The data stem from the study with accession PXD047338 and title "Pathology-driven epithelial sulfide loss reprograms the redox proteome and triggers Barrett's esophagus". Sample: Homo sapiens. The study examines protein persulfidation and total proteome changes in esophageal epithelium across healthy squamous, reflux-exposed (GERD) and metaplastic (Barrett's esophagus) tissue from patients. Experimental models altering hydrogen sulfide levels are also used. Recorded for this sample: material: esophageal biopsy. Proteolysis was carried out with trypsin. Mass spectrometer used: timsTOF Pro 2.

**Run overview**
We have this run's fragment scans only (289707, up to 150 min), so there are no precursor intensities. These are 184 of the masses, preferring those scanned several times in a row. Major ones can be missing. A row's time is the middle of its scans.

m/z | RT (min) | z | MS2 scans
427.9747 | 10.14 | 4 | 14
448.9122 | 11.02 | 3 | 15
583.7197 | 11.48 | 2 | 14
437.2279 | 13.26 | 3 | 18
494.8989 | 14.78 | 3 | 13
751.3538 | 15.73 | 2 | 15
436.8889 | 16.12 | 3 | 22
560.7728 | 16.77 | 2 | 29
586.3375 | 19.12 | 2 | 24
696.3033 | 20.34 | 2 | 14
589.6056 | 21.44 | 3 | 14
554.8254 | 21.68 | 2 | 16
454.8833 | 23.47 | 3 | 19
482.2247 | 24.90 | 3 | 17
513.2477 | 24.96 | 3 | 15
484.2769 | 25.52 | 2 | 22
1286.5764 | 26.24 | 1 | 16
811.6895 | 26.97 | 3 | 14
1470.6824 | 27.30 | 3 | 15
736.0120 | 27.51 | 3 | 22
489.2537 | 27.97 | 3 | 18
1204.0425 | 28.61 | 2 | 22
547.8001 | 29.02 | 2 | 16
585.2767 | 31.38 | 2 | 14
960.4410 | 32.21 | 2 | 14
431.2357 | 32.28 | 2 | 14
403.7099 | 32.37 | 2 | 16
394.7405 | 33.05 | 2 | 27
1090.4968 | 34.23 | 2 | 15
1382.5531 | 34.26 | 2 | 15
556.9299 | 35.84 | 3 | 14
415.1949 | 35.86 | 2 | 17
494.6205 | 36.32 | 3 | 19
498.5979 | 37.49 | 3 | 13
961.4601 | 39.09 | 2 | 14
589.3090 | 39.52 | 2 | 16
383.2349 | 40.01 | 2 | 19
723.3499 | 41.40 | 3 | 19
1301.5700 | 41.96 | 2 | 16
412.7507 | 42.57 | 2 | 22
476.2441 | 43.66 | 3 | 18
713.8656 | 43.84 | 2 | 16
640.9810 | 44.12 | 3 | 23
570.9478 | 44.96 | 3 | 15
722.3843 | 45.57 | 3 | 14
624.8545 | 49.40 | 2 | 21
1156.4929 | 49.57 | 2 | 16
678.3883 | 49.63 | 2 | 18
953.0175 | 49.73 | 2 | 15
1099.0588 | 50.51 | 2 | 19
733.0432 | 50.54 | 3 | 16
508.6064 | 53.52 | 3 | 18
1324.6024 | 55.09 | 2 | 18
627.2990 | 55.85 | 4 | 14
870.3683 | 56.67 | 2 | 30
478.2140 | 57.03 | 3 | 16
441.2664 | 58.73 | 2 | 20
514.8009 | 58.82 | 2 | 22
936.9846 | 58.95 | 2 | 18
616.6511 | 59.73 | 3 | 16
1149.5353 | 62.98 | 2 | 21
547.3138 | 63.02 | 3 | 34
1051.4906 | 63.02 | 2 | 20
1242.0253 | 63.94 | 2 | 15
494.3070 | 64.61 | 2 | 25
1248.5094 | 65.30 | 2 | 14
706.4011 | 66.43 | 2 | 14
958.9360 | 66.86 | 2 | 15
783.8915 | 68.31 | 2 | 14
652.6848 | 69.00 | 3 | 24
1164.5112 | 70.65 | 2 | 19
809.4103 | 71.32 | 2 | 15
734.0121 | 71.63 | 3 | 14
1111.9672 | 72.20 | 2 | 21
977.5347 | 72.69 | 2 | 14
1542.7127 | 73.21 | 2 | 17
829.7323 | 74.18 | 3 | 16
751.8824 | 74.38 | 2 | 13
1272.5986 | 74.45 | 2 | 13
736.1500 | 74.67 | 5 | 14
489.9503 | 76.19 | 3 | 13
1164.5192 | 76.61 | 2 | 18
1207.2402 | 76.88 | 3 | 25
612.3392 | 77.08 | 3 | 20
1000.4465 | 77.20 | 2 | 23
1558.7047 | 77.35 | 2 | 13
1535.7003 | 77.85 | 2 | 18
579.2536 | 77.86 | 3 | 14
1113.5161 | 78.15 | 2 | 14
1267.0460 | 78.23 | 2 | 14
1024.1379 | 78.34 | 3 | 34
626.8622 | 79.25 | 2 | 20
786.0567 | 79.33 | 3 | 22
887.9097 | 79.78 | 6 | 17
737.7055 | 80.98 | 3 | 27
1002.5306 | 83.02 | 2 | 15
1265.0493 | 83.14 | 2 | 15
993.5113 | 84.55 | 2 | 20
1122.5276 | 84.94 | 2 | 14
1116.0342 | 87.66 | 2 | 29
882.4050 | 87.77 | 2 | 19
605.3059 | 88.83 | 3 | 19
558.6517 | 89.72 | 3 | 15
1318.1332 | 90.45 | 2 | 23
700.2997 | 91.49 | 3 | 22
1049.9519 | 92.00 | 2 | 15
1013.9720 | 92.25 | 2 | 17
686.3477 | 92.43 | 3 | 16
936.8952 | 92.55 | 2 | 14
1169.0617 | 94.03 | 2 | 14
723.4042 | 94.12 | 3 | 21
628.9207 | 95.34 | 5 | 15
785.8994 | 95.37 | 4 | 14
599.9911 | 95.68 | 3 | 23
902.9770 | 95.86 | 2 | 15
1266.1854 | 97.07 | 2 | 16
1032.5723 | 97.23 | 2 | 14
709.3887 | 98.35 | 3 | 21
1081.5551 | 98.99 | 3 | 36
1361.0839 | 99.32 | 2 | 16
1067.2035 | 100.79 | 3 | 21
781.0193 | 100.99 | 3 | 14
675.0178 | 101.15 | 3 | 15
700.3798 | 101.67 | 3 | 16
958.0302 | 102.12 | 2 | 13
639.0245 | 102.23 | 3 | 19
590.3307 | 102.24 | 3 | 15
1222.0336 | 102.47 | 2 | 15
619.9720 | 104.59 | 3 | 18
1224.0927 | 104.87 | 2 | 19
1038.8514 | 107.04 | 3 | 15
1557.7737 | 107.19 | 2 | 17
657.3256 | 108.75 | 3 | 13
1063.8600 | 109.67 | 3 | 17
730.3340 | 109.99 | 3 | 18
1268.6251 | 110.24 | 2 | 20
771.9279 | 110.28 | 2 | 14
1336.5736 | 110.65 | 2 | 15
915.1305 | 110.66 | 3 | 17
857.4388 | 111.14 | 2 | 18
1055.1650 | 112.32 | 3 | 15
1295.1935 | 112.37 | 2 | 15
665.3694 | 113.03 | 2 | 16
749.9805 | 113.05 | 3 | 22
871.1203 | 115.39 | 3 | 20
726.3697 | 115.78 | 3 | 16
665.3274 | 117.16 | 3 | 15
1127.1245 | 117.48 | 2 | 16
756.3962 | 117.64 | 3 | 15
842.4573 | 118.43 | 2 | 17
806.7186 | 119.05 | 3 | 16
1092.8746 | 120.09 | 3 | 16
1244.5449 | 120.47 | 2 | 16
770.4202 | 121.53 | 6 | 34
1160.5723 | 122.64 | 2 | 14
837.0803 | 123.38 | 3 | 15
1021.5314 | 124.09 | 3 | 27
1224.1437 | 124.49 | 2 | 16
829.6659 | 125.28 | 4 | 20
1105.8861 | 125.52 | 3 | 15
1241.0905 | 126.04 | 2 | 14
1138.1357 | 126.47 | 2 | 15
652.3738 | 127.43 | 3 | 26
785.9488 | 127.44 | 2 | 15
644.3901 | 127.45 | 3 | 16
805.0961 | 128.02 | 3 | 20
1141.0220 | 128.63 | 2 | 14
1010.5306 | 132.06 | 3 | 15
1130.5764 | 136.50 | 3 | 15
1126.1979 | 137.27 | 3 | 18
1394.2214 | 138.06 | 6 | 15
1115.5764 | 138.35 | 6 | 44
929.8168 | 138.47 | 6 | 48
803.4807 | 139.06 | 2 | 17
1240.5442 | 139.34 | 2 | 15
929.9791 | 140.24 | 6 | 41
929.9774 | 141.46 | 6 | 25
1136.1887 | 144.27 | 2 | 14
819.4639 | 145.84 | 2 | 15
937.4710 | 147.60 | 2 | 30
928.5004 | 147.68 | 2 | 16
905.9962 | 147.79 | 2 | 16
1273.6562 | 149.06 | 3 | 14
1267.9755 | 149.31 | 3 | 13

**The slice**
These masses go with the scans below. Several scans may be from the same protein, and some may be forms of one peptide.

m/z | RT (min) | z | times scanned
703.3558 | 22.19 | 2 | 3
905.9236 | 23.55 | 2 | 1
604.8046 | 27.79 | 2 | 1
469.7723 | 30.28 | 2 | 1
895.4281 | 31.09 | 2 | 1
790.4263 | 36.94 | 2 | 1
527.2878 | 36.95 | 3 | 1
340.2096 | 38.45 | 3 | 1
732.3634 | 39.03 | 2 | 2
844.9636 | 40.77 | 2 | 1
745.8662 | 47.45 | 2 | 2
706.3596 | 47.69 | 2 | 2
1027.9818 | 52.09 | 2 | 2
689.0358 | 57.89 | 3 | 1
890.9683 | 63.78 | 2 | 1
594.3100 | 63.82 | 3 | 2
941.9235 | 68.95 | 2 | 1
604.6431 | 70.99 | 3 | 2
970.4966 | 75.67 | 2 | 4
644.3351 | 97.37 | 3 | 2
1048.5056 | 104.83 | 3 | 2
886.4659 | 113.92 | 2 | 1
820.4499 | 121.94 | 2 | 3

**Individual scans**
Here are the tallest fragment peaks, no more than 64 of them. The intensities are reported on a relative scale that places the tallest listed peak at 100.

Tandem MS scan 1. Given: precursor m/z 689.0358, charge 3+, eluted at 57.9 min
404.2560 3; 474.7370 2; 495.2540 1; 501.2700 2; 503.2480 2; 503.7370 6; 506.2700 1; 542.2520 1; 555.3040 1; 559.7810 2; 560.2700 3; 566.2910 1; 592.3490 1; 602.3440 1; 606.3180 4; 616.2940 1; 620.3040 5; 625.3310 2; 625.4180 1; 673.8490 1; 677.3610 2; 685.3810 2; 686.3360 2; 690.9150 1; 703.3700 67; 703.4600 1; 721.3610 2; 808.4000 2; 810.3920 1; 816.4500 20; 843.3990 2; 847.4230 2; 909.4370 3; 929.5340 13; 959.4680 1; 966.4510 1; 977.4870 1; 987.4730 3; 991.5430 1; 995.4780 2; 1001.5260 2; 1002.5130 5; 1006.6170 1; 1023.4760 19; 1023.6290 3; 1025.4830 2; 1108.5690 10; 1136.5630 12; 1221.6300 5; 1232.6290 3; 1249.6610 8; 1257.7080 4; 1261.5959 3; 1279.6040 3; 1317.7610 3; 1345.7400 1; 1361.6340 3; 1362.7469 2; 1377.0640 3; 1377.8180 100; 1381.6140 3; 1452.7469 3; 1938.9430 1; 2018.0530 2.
Possible identities:
1) TRTFNTSTGGLLLPSDTKR, probability 0.99
Source protein: X-ray repair cross-complementing protein 6 (XRCC6, P12956)
Fragment annotation: 404.2560 y3 | 606.3180 y5 | 703.3700 y6 | 816.4500 y7 | 929.5340 y8 | 1257.7080 y12 | 506.2700 b4 | 620.3040 b5 | 721.3610 b6 | 808.4000 b7 | 909.4370 b8 | 966.4510 b9 | 1023.4760 b10 | 1136.5630 b11 | 1249.6610 b12 | 625.3310 b12++ | 1362.7469 b13 | 501.2700 y4-H2O | 686.3360 y6-NH3 | 474.7370 b9-H2O++ | 503.2480 b10-H2O++ | 503.7370 b10-NH3++ | 559.7810 b11-H2O++ | 560.2700 b11-NH3++ | 1232.6290 b12-NH3 | 995.4780 a10 | 1108.5690 a11

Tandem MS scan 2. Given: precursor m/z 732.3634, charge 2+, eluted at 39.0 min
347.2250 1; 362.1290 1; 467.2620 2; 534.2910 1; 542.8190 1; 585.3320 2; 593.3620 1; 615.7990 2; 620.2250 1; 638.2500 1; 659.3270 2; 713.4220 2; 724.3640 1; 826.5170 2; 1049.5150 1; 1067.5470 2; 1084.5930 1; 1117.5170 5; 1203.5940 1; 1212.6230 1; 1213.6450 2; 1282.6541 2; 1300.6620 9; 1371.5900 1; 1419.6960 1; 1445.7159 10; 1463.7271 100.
Possible identities:
1) YSEEELKTHISK, probability 0.99
Source protein: X-ray repair cross-complementing protein 6 (XRCC6, P12956)
Fragment annotation: 347.2250 y3 | 585.3320 y5 | 713.4220 y6 | 826.5170 y7 | 1084.5930 y9 | 1213.6450 y10 | 1300.6620 y11 | 1117.5170 b9 | 615.7990 b10++ | 659.3270 b11++ | 467.2620 y4-NH3 | 1067.5470 y9-NH3 | 534.2910 y9-NH3++ | 1282.6541 y11-H2O | 362.1290 b3-H2O | 620.2250 b5-H2O | 1463.7271 p

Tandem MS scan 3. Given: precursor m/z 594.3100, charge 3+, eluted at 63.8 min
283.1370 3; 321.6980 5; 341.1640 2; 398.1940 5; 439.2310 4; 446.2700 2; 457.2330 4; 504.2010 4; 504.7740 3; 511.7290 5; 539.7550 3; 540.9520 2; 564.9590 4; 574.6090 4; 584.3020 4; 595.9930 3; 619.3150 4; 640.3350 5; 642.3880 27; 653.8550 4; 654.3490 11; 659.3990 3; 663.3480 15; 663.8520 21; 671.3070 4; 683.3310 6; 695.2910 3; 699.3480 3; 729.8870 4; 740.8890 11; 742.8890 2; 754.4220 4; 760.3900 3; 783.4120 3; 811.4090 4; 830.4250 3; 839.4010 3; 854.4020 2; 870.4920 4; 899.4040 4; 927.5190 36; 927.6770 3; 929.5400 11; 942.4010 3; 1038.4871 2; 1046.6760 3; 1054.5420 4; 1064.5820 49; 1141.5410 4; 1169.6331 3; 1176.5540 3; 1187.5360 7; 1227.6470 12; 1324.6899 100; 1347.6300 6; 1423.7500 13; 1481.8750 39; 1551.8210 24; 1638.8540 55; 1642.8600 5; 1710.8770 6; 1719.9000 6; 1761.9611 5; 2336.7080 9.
Possible identities:
1) AASAGVPYHGEVPVSLAR, probability 0.99
Source protein: Spectrin beta chain, non-erythrocytic 2 (SPTBN2, O15020)
Fragment annotation: 446.2700 y4 | 642.3880 y6 | 321.6980 y6++ | 870.4920 y8 | 927.5190 y9 | 1064.5820 y10 | 1227.6470 y11 | 1324.6899 y12 | 1423.7500 y13 | 740.8890 y14++ | 1551.8210 y15 | 1638.8540 y16 | 457.2330 b6 | 854.4020 b9 | 653.8550 y12-H2O++ | 654.3490 y12-NH3++ | 811.4090 y16-NH3++ | 283.1370 b4-H2O | 439.2310 b6-H2O | 699.3480 b8-H2O | 511.7290 b11-H2O++

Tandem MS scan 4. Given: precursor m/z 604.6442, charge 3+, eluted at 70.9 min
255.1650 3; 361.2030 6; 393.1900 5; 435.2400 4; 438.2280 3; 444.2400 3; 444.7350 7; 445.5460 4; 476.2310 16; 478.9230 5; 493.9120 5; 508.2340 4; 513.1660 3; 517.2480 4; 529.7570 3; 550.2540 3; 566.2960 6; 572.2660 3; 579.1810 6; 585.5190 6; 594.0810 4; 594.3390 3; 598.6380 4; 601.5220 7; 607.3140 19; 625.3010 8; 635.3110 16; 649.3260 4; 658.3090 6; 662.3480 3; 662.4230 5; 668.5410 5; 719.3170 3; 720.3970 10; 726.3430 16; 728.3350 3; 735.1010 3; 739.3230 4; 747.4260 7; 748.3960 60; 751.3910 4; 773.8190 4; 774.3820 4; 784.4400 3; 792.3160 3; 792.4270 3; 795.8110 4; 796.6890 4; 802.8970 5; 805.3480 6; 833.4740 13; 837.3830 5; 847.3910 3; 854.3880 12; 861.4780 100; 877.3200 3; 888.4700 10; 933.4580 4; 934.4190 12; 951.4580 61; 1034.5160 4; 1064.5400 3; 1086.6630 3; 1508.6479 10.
Possible identities:
1) YRDTVLLPQTSFPM[+15.9949]K, probability 0.90
Source protein: Isoleucine--tRNA ligase, mitochondrial (IARS2, Q9NSE4)
Fragment annotation: 625.3010 y5 | 726.3430 y6 | 951.4580 y8 | 476.2310 y8++ | 1064.5400 y9 | 635.3110 b5 | 748.3960 b6 | 861.4780 b7 | 662.3480 y6-CH4SO | 837.3830 y7-NH3 | 751.3910 b13-NH3++ | 607.3140 a5 | 720.3970 a6 | 598.6380 p-H2O+++

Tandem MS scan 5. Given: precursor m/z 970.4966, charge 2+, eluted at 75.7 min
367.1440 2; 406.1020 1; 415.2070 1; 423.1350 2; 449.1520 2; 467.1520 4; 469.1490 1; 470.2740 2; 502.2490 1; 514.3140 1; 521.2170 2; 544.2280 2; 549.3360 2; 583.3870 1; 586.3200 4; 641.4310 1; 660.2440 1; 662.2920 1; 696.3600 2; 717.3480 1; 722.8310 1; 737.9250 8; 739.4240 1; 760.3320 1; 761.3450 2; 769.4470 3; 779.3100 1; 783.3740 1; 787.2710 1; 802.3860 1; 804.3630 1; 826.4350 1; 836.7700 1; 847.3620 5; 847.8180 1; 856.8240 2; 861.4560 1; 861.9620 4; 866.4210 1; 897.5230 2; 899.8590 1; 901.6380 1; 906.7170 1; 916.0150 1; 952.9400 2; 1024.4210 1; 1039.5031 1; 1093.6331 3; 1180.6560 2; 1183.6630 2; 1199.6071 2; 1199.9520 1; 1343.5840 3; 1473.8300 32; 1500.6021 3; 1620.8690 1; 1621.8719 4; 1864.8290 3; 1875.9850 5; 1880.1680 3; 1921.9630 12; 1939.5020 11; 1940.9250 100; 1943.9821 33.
Possible identities:
1) AM[+15.9949]TM[+15.9949]PPVSPVGAEGPVVLR, probability 0.90
Source protein: Spectrin beta chain, non-erythrocytic 2 (SPTBN2, O15020)
Fragment annotation: 583.3870 y5 | 769.4470 y7 | 897.5230 y9 | 1093.6331 y11 | 1180.6560 y12 | 1473.8300 y15 | 1620.8690 y16 | 861.4560 y17++ | 467.1520 b4 | 760.3320 b7 | 847.3620 b8 | 449.1520 b4-H2O

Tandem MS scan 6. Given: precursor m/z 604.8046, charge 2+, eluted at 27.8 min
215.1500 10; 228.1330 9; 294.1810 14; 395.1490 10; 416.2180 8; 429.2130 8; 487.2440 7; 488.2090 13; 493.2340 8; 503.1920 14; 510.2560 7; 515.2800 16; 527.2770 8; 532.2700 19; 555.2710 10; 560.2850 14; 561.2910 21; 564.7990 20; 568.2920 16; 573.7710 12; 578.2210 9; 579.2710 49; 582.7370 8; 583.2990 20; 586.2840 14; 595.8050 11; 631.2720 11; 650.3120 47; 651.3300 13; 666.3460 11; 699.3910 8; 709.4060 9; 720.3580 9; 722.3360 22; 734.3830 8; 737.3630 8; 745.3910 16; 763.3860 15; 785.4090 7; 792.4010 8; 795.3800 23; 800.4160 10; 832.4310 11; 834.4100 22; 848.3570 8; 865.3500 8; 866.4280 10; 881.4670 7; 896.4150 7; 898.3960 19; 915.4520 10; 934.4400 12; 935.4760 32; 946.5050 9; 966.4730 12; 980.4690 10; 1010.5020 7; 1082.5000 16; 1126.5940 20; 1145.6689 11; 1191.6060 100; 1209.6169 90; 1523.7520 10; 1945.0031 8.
Possible identities:
1) QAISM[+15.9949]RPDFK, probability 0.90
Source protein: Protein O-mannosyl-transferase TMTC3 (TMTC3, Q6ZXV5)
Fragment annotation: 294.1810 y2 | 896.4150 y7 | 800.4160 b7 | 915.4520 b8 | 832.4310 y7-CH4SO | 532.2700 y9-NH3++ | 898.3960 b8-NH3 | 595.8050 p-H2O++

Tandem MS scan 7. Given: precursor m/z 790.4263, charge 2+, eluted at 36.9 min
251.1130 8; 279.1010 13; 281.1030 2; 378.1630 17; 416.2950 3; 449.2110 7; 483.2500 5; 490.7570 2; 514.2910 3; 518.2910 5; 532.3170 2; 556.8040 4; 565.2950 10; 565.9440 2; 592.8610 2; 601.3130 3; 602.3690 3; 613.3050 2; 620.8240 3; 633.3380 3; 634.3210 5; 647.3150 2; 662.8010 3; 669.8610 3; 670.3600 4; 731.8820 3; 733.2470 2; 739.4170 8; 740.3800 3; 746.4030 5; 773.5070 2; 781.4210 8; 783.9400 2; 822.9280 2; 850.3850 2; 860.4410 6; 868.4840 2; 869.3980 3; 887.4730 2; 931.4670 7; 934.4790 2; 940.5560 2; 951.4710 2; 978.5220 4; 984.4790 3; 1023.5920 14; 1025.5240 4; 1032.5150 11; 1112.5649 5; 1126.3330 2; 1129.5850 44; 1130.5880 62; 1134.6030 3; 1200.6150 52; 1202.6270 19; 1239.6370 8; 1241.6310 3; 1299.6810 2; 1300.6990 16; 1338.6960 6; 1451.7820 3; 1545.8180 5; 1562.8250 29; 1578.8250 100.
Possible identities:
1) QLVSEGNIHADKIR, probability 0.90
Source protein: Spectrin beta chain, non-erythrocytic 2 (SPTBN2, O15020)
Fragment annotation: 416.2950 y3 | 602.3690 y5 | 739.4170 y6 | 1239.6370 y11 | 1338.6960 y12 | 669.8610 y12++ | 1451.7820 y13 | 514.2910 y4-NH3 | 1134.6030 y10-H2O | 1032.5150 b10-NH3 | 781.4210 p-H2O++
Probably mixed in: DYVAPTANLDQKDK (2+), giving 378.1630 b3 | 518.2910 y4 | 746.4030 y6 | 860.4410 y7 | 1129.5850 y10 | 1200.6150 y11 | 1299.6810 y12

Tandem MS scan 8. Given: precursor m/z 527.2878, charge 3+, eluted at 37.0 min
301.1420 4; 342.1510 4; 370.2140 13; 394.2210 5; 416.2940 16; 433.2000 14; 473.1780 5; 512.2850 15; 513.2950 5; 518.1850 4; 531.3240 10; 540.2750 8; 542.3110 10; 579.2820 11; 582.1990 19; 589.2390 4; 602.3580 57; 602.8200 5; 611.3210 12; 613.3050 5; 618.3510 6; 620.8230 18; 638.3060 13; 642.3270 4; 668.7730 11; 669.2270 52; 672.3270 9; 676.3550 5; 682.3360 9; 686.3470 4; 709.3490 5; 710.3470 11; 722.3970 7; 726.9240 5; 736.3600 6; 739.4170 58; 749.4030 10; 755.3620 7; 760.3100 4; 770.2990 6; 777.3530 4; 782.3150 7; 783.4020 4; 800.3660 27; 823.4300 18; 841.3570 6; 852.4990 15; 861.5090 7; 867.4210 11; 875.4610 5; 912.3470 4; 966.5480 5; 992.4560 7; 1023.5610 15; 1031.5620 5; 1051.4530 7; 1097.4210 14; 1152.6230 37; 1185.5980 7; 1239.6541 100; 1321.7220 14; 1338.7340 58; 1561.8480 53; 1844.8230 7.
Same neutral mass as scan 7, at another charge and at about the same time. The peaks in common include scan 7's y3, y5, y6 and y11.
Possible identities:
1) QLVSEGNIHADKIR, probability 0.99
Source protein: Spectrin beta chain, non-erythrocytic 2 (SPTBN2, O15020)
Fragment annotation: 416.2940 y3 | 531.3240 y4 | 602.3580 y5 | 739.4170 y6 | 370.2140 y6++ | 852.4990 y7 | 966.5480 y8 | 1023.5610 y9 | 512.2850 y9++ | 1152.6230 y10 | 1239.6541 y11 | 1338.7340 y12 | 722.3970 y6-NH3 | 611.3210 y11-H2O++ | 540.2750 b5-NH3 | 710.3470 b7-H2O | 823.4300 b8-H2O

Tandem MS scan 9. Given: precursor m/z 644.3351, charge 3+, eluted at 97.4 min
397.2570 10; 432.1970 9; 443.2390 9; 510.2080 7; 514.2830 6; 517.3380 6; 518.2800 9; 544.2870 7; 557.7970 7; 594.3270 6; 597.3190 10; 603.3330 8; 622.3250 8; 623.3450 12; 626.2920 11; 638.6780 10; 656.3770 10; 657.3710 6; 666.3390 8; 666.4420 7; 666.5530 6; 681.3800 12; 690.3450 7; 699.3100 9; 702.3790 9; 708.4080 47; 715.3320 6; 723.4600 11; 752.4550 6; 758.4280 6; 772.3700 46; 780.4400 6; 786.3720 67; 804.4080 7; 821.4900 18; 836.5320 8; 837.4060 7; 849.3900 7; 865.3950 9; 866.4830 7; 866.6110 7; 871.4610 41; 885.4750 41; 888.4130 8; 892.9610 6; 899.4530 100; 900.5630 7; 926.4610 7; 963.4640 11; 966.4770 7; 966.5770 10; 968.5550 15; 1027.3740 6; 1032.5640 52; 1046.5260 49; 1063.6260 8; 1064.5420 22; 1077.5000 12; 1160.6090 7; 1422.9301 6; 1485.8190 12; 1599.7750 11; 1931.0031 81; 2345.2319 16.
Possible identities:
1) AGDLRDTGIFLDLM[+15.9949]HLK, probability 0.90
Source protein: X-ray repair cross-complementing protein 6 (XRCC6, P12956)
Fragment annotation: 397.2570 y3 | 544.2870 y4 | 657.3710 y5 | 885.4750 y7 | 443.2390 y7++ | 1032.5640 y8 | 786.3720 b8 | 899.4530 b9 | 1046.5260 b10 | 892.9610 b16++ | 821.4900 y7-CH4SO | 968.5550 y8-CH4SO | 871.4610 a9 | 1931.0031 p

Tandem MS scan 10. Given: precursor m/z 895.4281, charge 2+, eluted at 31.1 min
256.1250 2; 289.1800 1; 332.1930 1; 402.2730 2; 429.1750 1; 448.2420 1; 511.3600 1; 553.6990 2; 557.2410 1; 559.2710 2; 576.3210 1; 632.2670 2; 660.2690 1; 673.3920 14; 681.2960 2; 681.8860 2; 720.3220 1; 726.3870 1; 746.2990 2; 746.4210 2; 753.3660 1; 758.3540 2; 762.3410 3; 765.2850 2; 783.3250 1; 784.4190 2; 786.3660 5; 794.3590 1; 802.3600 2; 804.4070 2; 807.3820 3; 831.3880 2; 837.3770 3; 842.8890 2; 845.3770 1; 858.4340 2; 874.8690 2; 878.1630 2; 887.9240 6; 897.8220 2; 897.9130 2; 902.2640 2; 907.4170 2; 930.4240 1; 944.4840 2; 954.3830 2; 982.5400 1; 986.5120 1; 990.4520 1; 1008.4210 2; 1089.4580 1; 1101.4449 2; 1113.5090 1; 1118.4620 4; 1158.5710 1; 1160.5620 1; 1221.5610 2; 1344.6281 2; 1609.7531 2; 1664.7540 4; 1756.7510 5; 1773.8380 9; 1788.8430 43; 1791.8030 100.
Possible identities:
1) LSSSADAN[+0.9840]GNAQPSSLAAK, probability 0.65
Source protein: Sorbin and SH3 domain-containing protein 1 (SORBS1, Q9BX66), if the peptide is right
Fragment annotation: 402.2730 y4 | 673.3920 y7 | 986.5120 y10 | 1158.5710 y12 | 1344.6281 y14 | 784.4190 y8-NH3 | 786.3660 y17-H2O++

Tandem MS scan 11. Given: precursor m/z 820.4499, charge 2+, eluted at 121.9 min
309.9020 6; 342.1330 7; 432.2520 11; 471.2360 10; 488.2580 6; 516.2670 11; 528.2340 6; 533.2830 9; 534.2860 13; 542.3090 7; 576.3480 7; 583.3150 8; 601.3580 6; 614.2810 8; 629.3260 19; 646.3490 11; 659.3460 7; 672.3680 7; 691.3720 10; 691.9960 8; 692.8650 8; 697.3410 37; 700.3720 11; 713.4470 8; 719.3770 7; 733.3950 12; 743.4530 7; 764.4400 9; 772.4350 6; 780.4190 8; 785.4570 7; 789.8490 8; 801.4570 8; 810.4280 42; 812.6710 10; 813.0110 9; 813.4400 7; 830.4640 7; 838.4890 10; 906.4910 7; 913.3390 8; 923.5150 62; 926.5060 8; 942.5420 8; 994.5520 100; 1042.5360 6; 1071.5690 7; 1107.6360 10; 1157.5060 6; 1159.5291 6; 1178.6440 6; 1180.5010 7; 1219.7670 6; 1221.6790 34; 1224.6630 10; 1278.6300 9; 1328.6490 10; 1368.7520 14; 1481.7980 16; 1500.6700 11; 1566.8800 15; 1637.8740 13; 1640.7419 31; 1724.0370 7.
Possible identities:
1) SALFNLALLYSQTAK, probability 0.99
Source protein: Protein O-mannosyl-transferase TMTC3 (TMTC3, Q6ZXV5)
Fragment annotation: 534.2860 y5 | 697.3410 y6 | 810.4280 y7 | 923.5150 y8 | 994.5520 y9 | 1107.6360 y10 | 1221.6790 y11 | 1368.7520 y12 | 646.3490 b6 | 830.4640 b8 | 906.4910 y8-NH3 | 629.3260 b6-NH3 | 700.3720 b7-NH3 | 813.4400 b8-NH3

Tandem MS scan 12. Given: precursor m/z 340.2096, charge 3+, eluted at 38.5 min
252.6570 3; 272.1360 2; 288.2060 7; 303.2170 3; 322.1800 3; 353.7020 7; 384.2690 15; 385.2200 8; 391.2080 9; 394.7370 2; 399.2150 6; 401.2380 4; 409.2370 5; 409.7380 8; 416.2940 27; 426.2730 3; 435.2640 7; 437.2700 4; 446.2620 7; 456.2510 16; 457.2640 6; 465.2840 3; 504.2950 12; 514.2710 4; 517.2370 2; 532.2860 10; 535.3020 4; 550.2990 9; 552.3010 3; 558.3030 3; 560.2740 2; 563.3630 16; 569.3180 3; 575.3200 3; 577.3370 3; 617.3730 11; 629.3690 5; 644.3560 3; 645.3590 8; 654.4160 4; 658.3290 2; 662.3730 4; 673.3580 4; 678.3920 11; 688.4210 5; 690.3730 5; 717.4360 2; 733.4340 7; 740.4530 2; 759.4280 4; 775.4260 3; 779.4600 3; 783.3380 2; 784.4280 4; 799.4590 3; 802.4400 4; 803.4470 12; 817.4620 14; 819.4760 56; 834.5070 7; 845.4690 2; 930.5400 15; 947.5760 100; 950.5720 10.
Possible identities:
1) ALRDFLRK, probability 0.99
Source protein: Carbonyl reductase [NADPH] 1 (CBR1, P16152) (or a close relative)
Fragment annotation: 303.2170 y2 | 416.2940 y3 | 563.3630 y4 | 678.3920 y5 | 834.5070 y6 | 947.5760 y7 | 456.2510 b4 | 817.4620 y6-NH3 | 409.2370 y6-NH3++ | 930.5400 y7-NH3 | 465.2840 y7-H2O++ | 272.1360 int RD | 385.2200 int LRD | 532.2860 int LRDF

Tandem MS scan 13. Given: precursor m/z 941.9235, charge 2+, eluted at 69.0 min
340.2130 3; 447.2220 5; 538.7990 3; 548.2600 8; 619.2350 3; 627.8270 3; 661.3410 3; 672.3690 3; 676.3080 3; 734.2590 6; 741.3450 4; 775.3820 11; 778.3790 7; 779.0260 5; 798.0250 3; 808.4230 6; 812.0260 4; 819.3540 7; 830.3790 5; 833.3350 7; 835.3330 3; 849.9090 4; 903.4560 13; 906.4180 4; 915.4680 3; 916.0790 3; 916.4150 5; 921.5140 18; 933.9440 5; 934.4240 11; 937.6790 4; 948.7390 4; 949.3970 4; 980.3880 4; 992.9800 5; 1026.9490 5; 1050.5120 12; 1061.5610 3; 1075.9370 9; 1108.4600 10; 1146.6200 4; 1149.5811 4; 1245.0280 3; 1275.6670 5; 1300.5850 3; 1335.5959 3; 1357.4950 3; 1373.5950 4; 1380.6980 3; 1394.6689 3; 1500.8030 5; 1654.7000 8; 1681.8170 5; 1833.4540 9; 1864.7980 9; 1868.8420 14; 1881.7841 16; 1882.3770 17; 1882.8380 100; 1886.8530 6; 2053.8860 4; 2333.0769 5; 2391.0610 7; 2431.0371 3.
Possible identities:
1) VENM[+15.9949]EDVFQNLTQDGK, probability 0.99
Source protein: Calpain-14 (CAPN14, A8MX76)
Fragment annotation: 447.2220 y4 | 548.2600 y5 | 661.3410 y6 | 775.3820 y7 | 903.4560 y8 | 1050.5120 y9 | 1149.5811 y10 | 1654.7000 y14 | 619.2350 b5 | 734.2590 b6 | 833.3350 b7 | 980.3880 b8 | 1108.4600 b9 | 1335.5959 b11 | 819.3540 y14-NH3++ | 1882.8380 p

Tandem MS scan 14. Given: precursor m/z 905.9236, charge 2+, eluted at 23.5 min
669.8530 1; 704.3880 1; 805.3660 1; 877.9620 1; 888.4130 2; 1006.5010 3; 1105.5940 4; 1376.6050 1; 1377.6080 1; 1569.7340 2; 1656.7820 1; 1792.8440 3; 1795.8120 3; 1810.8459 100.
Possible identities:
1) GPSYGEDVSNTTTAQKR, probability 0.60
Source protein: Protein PML (PML, P29590), if the peptide is right
Fragment annotation: 1105.5940 y10 | 1569.7340 y14 | 1656.7820 y15 | 1810.8459 p

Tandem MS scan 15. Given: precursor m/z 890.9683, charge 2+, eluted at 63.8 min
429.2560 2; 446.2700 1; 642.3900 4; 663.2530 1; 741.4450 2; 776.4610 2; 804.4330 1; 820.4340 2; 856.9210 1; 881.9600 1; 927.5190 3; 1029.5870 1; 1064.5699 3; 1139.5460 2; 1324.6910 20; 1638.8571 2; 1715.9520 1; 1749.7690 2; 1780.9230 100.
The same neutral mass as scan 3, at another charge and at about the same time. Shared peaks include that scan's y4, y6, y9, y10, y12 and y16.
Possible identities:
1) AASAGVPYHGEVPVSLAR, probability 0.90
Source protein: Spectrin beta chain, non-erythrocytic 2 (SPTBN2, O15020)
Fragment annotation: 446.2700 y4 | 642.3900 y6 | 927.5190 y9 | 1064.5699 y10 | 1324.6910 y12 | 1638.8571 y16 | 1139.5460 b12 | 881.9600 p-H2O++ | 1780.9230 p

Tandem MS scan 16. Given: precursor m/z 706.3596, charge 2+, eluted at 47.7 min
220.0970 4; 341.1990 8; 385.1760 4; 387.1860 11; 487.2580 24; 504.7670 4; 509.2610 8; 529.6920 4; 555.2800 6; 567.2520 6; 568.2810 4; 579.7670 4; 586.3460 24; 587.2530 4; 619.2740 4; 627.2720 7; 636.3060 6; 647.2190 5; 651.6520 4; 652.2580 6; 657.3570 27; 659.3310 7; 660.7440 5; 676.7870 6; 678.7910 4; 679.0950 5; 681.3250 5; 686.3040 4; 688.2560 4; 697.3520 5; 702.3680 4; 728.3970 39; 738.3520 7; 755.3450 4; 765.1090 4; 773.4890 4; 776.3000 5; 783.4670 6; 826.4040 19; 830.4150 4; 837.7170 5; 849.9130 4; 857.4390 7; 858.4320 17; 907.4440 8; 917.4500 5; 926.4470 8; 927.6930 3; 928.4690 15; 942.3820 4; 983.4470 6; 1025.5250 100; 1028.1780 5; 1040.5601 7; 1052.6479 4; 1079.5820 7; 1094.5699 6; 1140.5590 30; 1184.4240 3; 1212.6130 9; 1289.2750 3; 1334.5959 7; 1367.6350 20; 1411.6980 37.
Possible identities:
1) SLADPAEAAVPAGSR, probability 0.99
Source protein: V-set and immunoglobulin domain-containing protein 10-like (VSIG10L, Q86VR7)
Fragment annotation: 487.2580 y5 | 657.3570 y7 | 728.3970 y8 | 857.4390 y9 | 928.4690 y10 | 1025.5250 y11 | 1140.5590 y12 | 387.1860 b4 | 555.2800 b6 | 755.3450 b8 | 826.4040 b9 | 504.7670 y11-NH3++ | 907.4440 b10-H2O | 697.3520 p-H2O++ | 1411.6980 p

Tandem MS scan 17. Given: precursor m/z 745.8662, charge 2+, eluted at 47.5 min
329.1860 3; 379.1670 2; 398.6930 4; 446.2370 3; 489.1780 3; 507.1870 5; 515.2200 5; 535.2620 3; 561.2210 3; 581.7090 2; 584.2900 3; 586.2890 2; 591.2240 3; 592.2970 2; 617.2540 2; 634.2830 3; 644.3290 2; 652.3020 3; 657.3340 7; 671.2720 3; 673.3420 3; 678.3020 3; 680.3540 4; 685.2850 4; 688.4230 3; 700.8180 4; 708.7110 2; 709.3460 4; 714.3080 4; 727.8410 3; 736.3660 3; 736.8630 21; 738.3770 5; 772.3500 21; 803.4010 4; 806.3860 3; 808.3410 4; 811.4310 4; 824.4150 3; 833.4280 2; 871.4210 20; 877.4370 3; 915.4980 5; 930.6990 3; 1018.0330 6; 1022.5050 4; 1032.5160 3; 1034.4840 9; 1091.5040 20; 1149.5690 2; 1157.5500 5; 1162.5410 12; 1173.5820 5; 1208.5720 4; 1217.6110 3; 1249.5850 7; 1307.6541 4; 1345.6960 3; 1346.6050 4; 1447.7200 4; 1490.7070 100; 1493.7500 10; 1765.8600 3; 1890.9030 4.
Possible identities:
1) AGLSAGYVDAGAEPGR, probability 0.99
Source protein: Lysophospholipid acyltransferase LPCAT4 (LPCAT4, Q643R3)
Fragment annotation: 586.2890 y6 | 657.3340 y7 | 772.3500 y8 | 871.4210 y9 | 1034.4840 y10 | 1091.5040 y11 | 1249.5850 y13 | 329.1860 b4 | 1162.5410 b13 | 736.8630 p-H2O++ | 1490.7070 p

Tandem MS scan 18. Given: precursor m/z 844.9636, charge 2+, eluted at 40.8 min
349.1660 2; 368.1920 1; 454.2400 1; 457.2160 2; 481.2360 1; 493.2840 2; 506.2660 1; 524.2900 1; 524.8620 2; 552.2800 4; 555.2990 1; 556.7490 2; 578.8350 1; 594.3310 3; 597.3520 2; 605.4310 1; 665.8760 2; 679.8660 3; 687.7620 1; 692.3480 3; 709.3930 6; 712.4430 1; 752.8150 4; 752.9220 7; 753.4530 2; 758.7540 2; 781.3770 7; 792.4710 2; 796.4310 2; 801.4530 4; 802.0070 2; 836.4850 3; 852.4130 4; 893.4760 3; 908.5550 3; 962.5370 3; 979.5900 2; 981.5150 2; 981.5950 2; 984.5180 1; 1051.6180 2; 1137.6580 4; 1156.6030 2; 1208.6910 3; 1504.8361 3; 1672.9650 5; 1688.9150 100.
Possible identities:
1) SPPGAAASAAAKPPPLSAK, probability 0.90
Source protein: Interferon regulatory factor 2-binding protein 2 (IRF2BP2, Q7Z5L9)
Fragment annotation: 908.5550 y9 | 979.5900 y10 | 1137.6580 y12 | 1208.6910 y13 | 1504.8361 y17 | 752.9220 y17++ | 801.4530 y18++ | 481.2360 b6 | 552.2800 b7 | 781.3770 b10 | 852.4130 b11 | 1156.6030 b14-H2O | 1688.9150 p | 368.1920 int PGAAA

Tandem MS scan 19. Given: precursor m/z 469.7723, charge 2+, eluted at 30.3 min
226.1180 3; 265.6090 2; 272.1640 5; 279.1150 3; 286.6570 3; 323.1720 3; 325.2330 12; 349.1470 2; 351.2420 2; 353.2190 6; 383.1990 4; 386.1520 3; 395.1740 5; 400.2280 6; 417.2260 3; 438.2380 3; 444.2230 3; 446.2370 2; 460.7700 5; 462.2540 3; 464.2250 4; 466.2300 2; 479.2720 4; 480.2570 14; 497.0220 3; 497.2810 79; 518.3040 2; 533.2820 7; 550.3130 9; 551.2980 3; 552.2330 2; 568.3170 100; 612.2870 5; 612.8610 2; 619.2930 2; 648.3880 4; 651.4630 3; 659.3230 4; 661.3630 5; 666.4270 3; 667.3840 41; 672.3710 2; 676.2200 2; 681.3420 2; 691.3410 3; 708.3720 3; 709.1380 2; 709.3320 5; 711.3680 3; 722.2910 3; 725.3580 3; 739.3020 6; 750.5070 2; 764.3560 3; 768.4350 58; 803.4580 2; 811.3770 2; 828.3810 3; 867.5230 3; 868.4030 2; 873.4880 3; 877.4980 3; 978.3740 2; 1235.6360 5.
Possible identities: none found

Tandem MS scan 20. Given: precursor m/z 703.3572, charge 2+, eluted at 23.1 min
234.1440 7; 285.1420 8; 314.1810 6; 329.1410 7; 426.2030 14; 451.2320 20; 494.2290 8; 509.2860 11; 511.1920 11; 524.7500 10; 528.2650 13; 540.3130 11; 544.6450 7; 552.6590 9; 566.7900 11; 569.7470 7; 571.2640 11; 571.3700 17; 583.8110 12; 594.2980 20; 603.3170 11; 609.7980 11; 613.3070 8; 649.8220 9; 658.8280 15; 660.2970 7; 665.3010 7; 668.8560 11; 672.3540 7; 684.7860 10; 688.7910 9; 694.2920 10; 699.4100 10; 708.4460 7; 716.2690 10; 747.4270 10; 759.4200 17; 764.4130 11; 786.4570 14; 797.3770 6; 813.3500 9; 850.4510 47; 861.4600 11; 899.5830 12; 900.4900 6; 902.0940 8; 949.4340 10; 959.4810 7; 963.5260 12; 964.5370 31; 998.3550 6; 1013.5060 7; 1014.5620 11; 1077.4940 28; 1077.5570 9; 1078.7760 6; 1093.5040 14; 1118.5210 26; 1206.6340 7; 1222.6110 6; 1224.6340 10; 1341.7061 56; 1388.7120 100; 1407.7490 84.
Possible identities:
1) EAQNLSAM[+15.9949]EIRK, probability 0.90
Source protein: Isoleucine--tRNA ligase, mitochondrial (IARS2, Q9NSE4)
Fragment annotation: 850.4510 y7 | 963.5260 y8 | 1077.5570 y9 | 603.3170 y10++ | 329.1410 b3 | 699.4100 y6-CH4SO | 797.3770 b8-CH4SO

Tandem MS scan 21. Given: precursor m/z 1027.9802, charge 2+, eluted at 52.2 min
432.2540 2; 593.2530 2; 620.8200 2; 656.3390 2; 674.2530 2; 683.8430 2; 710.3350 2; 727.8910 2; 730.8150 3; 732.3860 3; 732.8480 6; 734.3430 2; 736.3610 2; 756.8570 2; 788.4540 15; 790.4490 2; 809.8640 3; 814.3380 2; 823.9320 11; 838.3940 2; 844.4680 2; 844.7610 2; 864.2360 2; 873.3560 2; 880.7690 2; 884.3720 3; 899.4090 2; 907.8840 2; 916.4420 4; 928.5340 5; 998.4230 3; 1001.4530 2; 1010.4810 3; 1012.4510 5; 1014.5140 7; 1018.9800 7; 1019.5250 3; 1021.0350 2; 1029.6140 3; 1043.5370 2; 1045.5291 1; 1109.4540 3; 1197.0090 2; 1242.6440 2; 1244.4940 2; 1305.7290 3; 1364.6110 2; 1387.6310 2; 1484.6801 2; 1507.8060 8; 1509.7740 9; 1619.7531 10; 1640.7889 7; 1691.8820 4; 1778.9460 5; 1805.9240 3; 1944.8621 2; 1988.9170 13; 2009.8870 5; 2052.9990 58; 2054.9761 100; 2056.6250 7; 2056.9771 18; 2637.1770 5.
Possible identities:
1) EM[+15.9949]SPSPPAAQDPGGTALVSAR, probability 0.90
Source protein: Centrosomal protein of 170 kDa protein B (CEP170B, Q9Y4F5)
Fragment annotation: 432.2540 y4 | 928.5340 y10 | 1043.5370 y11 | 1242.6440 y13 | 1507.8060 y16 | 1691.8820 y18 | 884.3720 b9 | 1012.4510 b10 | 1109.4540 b11-H2O | 1018.9800 p-H2O++ | 2054.9761 p

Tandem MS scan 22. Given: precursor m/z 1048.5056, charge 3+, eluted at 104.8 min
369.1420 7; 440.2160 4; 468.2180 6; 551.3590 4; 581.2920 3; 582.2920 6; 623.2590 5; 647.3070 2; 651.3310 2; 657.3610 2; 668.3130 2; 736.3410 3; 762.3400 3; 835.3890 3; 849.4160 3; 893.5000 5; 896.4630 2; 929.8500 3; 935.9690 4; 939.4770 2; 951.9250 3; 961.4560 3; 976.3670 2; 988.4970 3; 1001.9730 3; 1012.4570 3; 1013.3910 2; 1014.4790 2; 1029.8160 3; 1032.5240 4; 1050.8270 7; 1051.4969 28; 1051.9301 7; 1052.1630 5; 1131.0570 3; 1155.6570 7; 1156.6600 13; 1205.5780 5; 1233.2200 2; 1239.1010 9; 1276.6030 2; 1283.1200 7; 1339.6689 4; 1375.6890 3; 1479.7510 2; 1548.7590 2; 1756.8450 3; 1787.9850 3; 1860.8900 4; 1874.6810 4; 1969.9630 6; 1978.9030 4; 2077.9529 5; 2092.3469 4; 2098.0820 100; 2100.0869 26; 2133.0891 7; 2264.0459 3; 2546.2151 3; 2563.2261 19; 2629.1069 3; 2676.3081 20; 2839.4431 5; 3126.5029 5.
Possible identities:
1) [-17.0265]-QAEGVLSSQEYVLSHTEM[+15.9949]PGTLQAADAAIK, probability 0.90
Source protein: Spectrin beta chain, non-erythrocytic 2 (SPTBN2, O15020)
Fragment annotation: 1756.8450 y17 | 1131.0570 y21++ | 2563.2261 y24 | 2676.3081 y25 | 369.1420 b4 | 581.2920 b6 | 668.3130 b7 | 1012.4570 b10 | 2546.2151 y24-NH3

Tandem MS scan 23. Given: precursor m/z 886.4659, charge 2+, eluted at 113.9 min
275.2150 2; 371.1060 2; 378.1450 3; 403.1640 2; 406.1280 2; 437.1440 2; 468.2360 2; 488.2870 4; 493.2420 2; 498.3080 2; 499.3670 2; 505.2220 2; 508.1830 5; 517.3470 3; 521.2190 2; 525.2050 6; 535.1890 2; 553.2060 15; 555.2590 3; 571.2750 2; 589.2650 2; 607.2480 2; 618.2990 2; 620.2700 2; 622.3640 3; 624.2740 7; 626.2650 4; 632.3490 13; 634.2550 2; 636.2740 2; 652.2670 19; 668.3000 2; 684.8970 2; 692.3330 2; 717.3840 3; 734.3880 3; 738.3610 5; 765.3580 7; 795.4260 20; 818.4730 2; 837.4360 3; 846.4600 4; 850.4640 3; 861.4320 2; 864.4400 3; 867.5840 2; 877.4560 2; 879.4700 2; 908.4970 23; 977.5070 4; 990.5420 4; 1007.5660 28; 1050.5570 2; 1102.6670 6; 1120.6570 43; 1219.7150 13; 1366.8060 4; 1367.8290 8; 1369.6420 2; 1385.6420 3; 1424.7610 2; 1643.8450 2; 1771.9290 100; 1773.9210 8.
Possible identities:
1) GM[+31.9898]GGAFVLVLYDEIKK, probability 0.25
2) GM[+31.9898]GGAFVLVLYDELKK, probability 0.15
These differ only by I and L, which have the same mass.
Source protein: ADP/ATP translocase 2 (SLC25A5, P05141) (or a close relative), if the peptide is right
Fragment annotation for the first candidate: 632.3490 y5 | 795.4260 y6 | 908.4970 y7 | 1007.5660 y8 | 1120.6570 y9 | 1219.7150 y10 | 1366.8060 y11 | 553.2060 b6 | 652.2670 b7 | 765.3580 b8 | 864.4400 b9 | 977.5070 b10 | 990.5420 y8-NH3 | 1102.6670 y9-H2O | 535.1890 b6-H2O | 634.2550 b7-H2O | 624.2740 a7 | 877.4560 p-H2O++ | 1771.9290 p | 521.2190 int LYDE

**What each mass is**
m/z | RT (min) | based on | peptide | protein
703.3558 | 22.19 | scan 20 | EAQNLSAM[+15.9949]EIRK | IARS2
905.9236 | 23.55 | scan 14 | GPSYGEDVSNTTTAQKR (uncertain) | PML, if the peptide is right
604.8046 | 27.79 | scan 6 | QAISM[+15.9949]RPDFK | TMTC3
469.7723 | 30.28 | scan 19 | unknown | -
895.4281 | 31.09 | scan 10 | LSSSADAN[+0.9840]GNAQPSSLAAK (uncertain) | SORBS1, if the peptide is right
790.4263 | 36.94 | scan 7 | QLVSEGNIHADKIR | SPTBN2
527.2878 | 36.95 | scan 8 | QLVSEGNIHADKIR | SPTBN2
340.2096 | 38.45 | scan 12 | ALRDFLRK | CBR1 (or a close relative)
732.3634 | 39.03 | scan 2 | YSEEELKTHISK | XRCC6
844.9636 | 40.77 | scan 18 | SPPGAAASAAAKPPPLSAK | IRF2BP2
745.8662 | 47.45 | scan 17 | AGLSAGYVDAGAEPGR | LPCAT4
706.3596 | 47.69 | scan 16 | SLADPAEAAVPAGSR | VSIG10L
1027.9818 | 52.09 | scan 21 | EM[+15.9949]SPSPPAAQDPGGTALVSAR | CEP170B
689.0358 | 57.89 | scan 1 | TRTFNTSTGGLLLPSDTKR | XRCC6
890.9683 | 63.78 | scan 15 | AASAGVPYHGEVPVSLAR | SPTBN2
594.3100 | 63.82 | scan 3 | AASAGVPYHGEVPVSLAR | SPTBN2
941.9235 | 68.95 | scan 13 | VENM[+15.9949]EDVFQNLTQDGK | CAPN14
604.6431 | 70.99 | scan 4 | YRDTVLLPQTSFPM[+15.9949]K | IARS2
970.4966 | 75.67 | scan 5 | AM[+15.9949]TM[+15.9949]PPVSPVGAEGPVVLR | SPTBN2
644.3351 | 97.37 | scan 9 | AGDLRDTGIFLDLM[+15.9949]HLK | XRCC6
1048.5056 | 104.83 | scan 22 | [-17.0265]-QAEGVLSSQEYVLSHTEM[+15.9949]PGTLQAADAAIK | SPTBN2
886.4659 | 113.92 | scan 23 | GM[+31.9898]GGAFVLVLYDEIKK (only a guess) | SLC25A5 (or a close relative), if the peptide is right
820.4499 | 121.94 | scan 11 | SALFNLALLYSQTAK | TMTC3

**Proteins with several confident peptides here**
- Scans 1, 2 and 9: 3 peptides of X-ray repair cross-complementing protein 6 (XRCC6, P12956). These scans cover residues 190-206, 300-318 and 559-570 of its 609 residues.
- Scans 3, 5, 7, 8, 15 and 22: 4 peptides of Spectrin beta chain, non-erythrocytic 2 (SPTBN2, O15020). These scans cover residues 1183-1212, 1237-1250, 2263-2280 and 2352-2370 of its 2390 residues.
- Scans 4 and 20: 2 peptides of Isoleucine--tRNA ligase, mitochondrial (IARS2, Q9NSE4). These scans cover residues 60-74 and 171-182 of its 1012 residues.
- Scans 6 and 11: 2 peptides of Protein O-mannosyl-transferase TMTC3 (TMTC3, Q6ZXV5). These scans cover residues 554-563 and 704-718 of its 915 residues.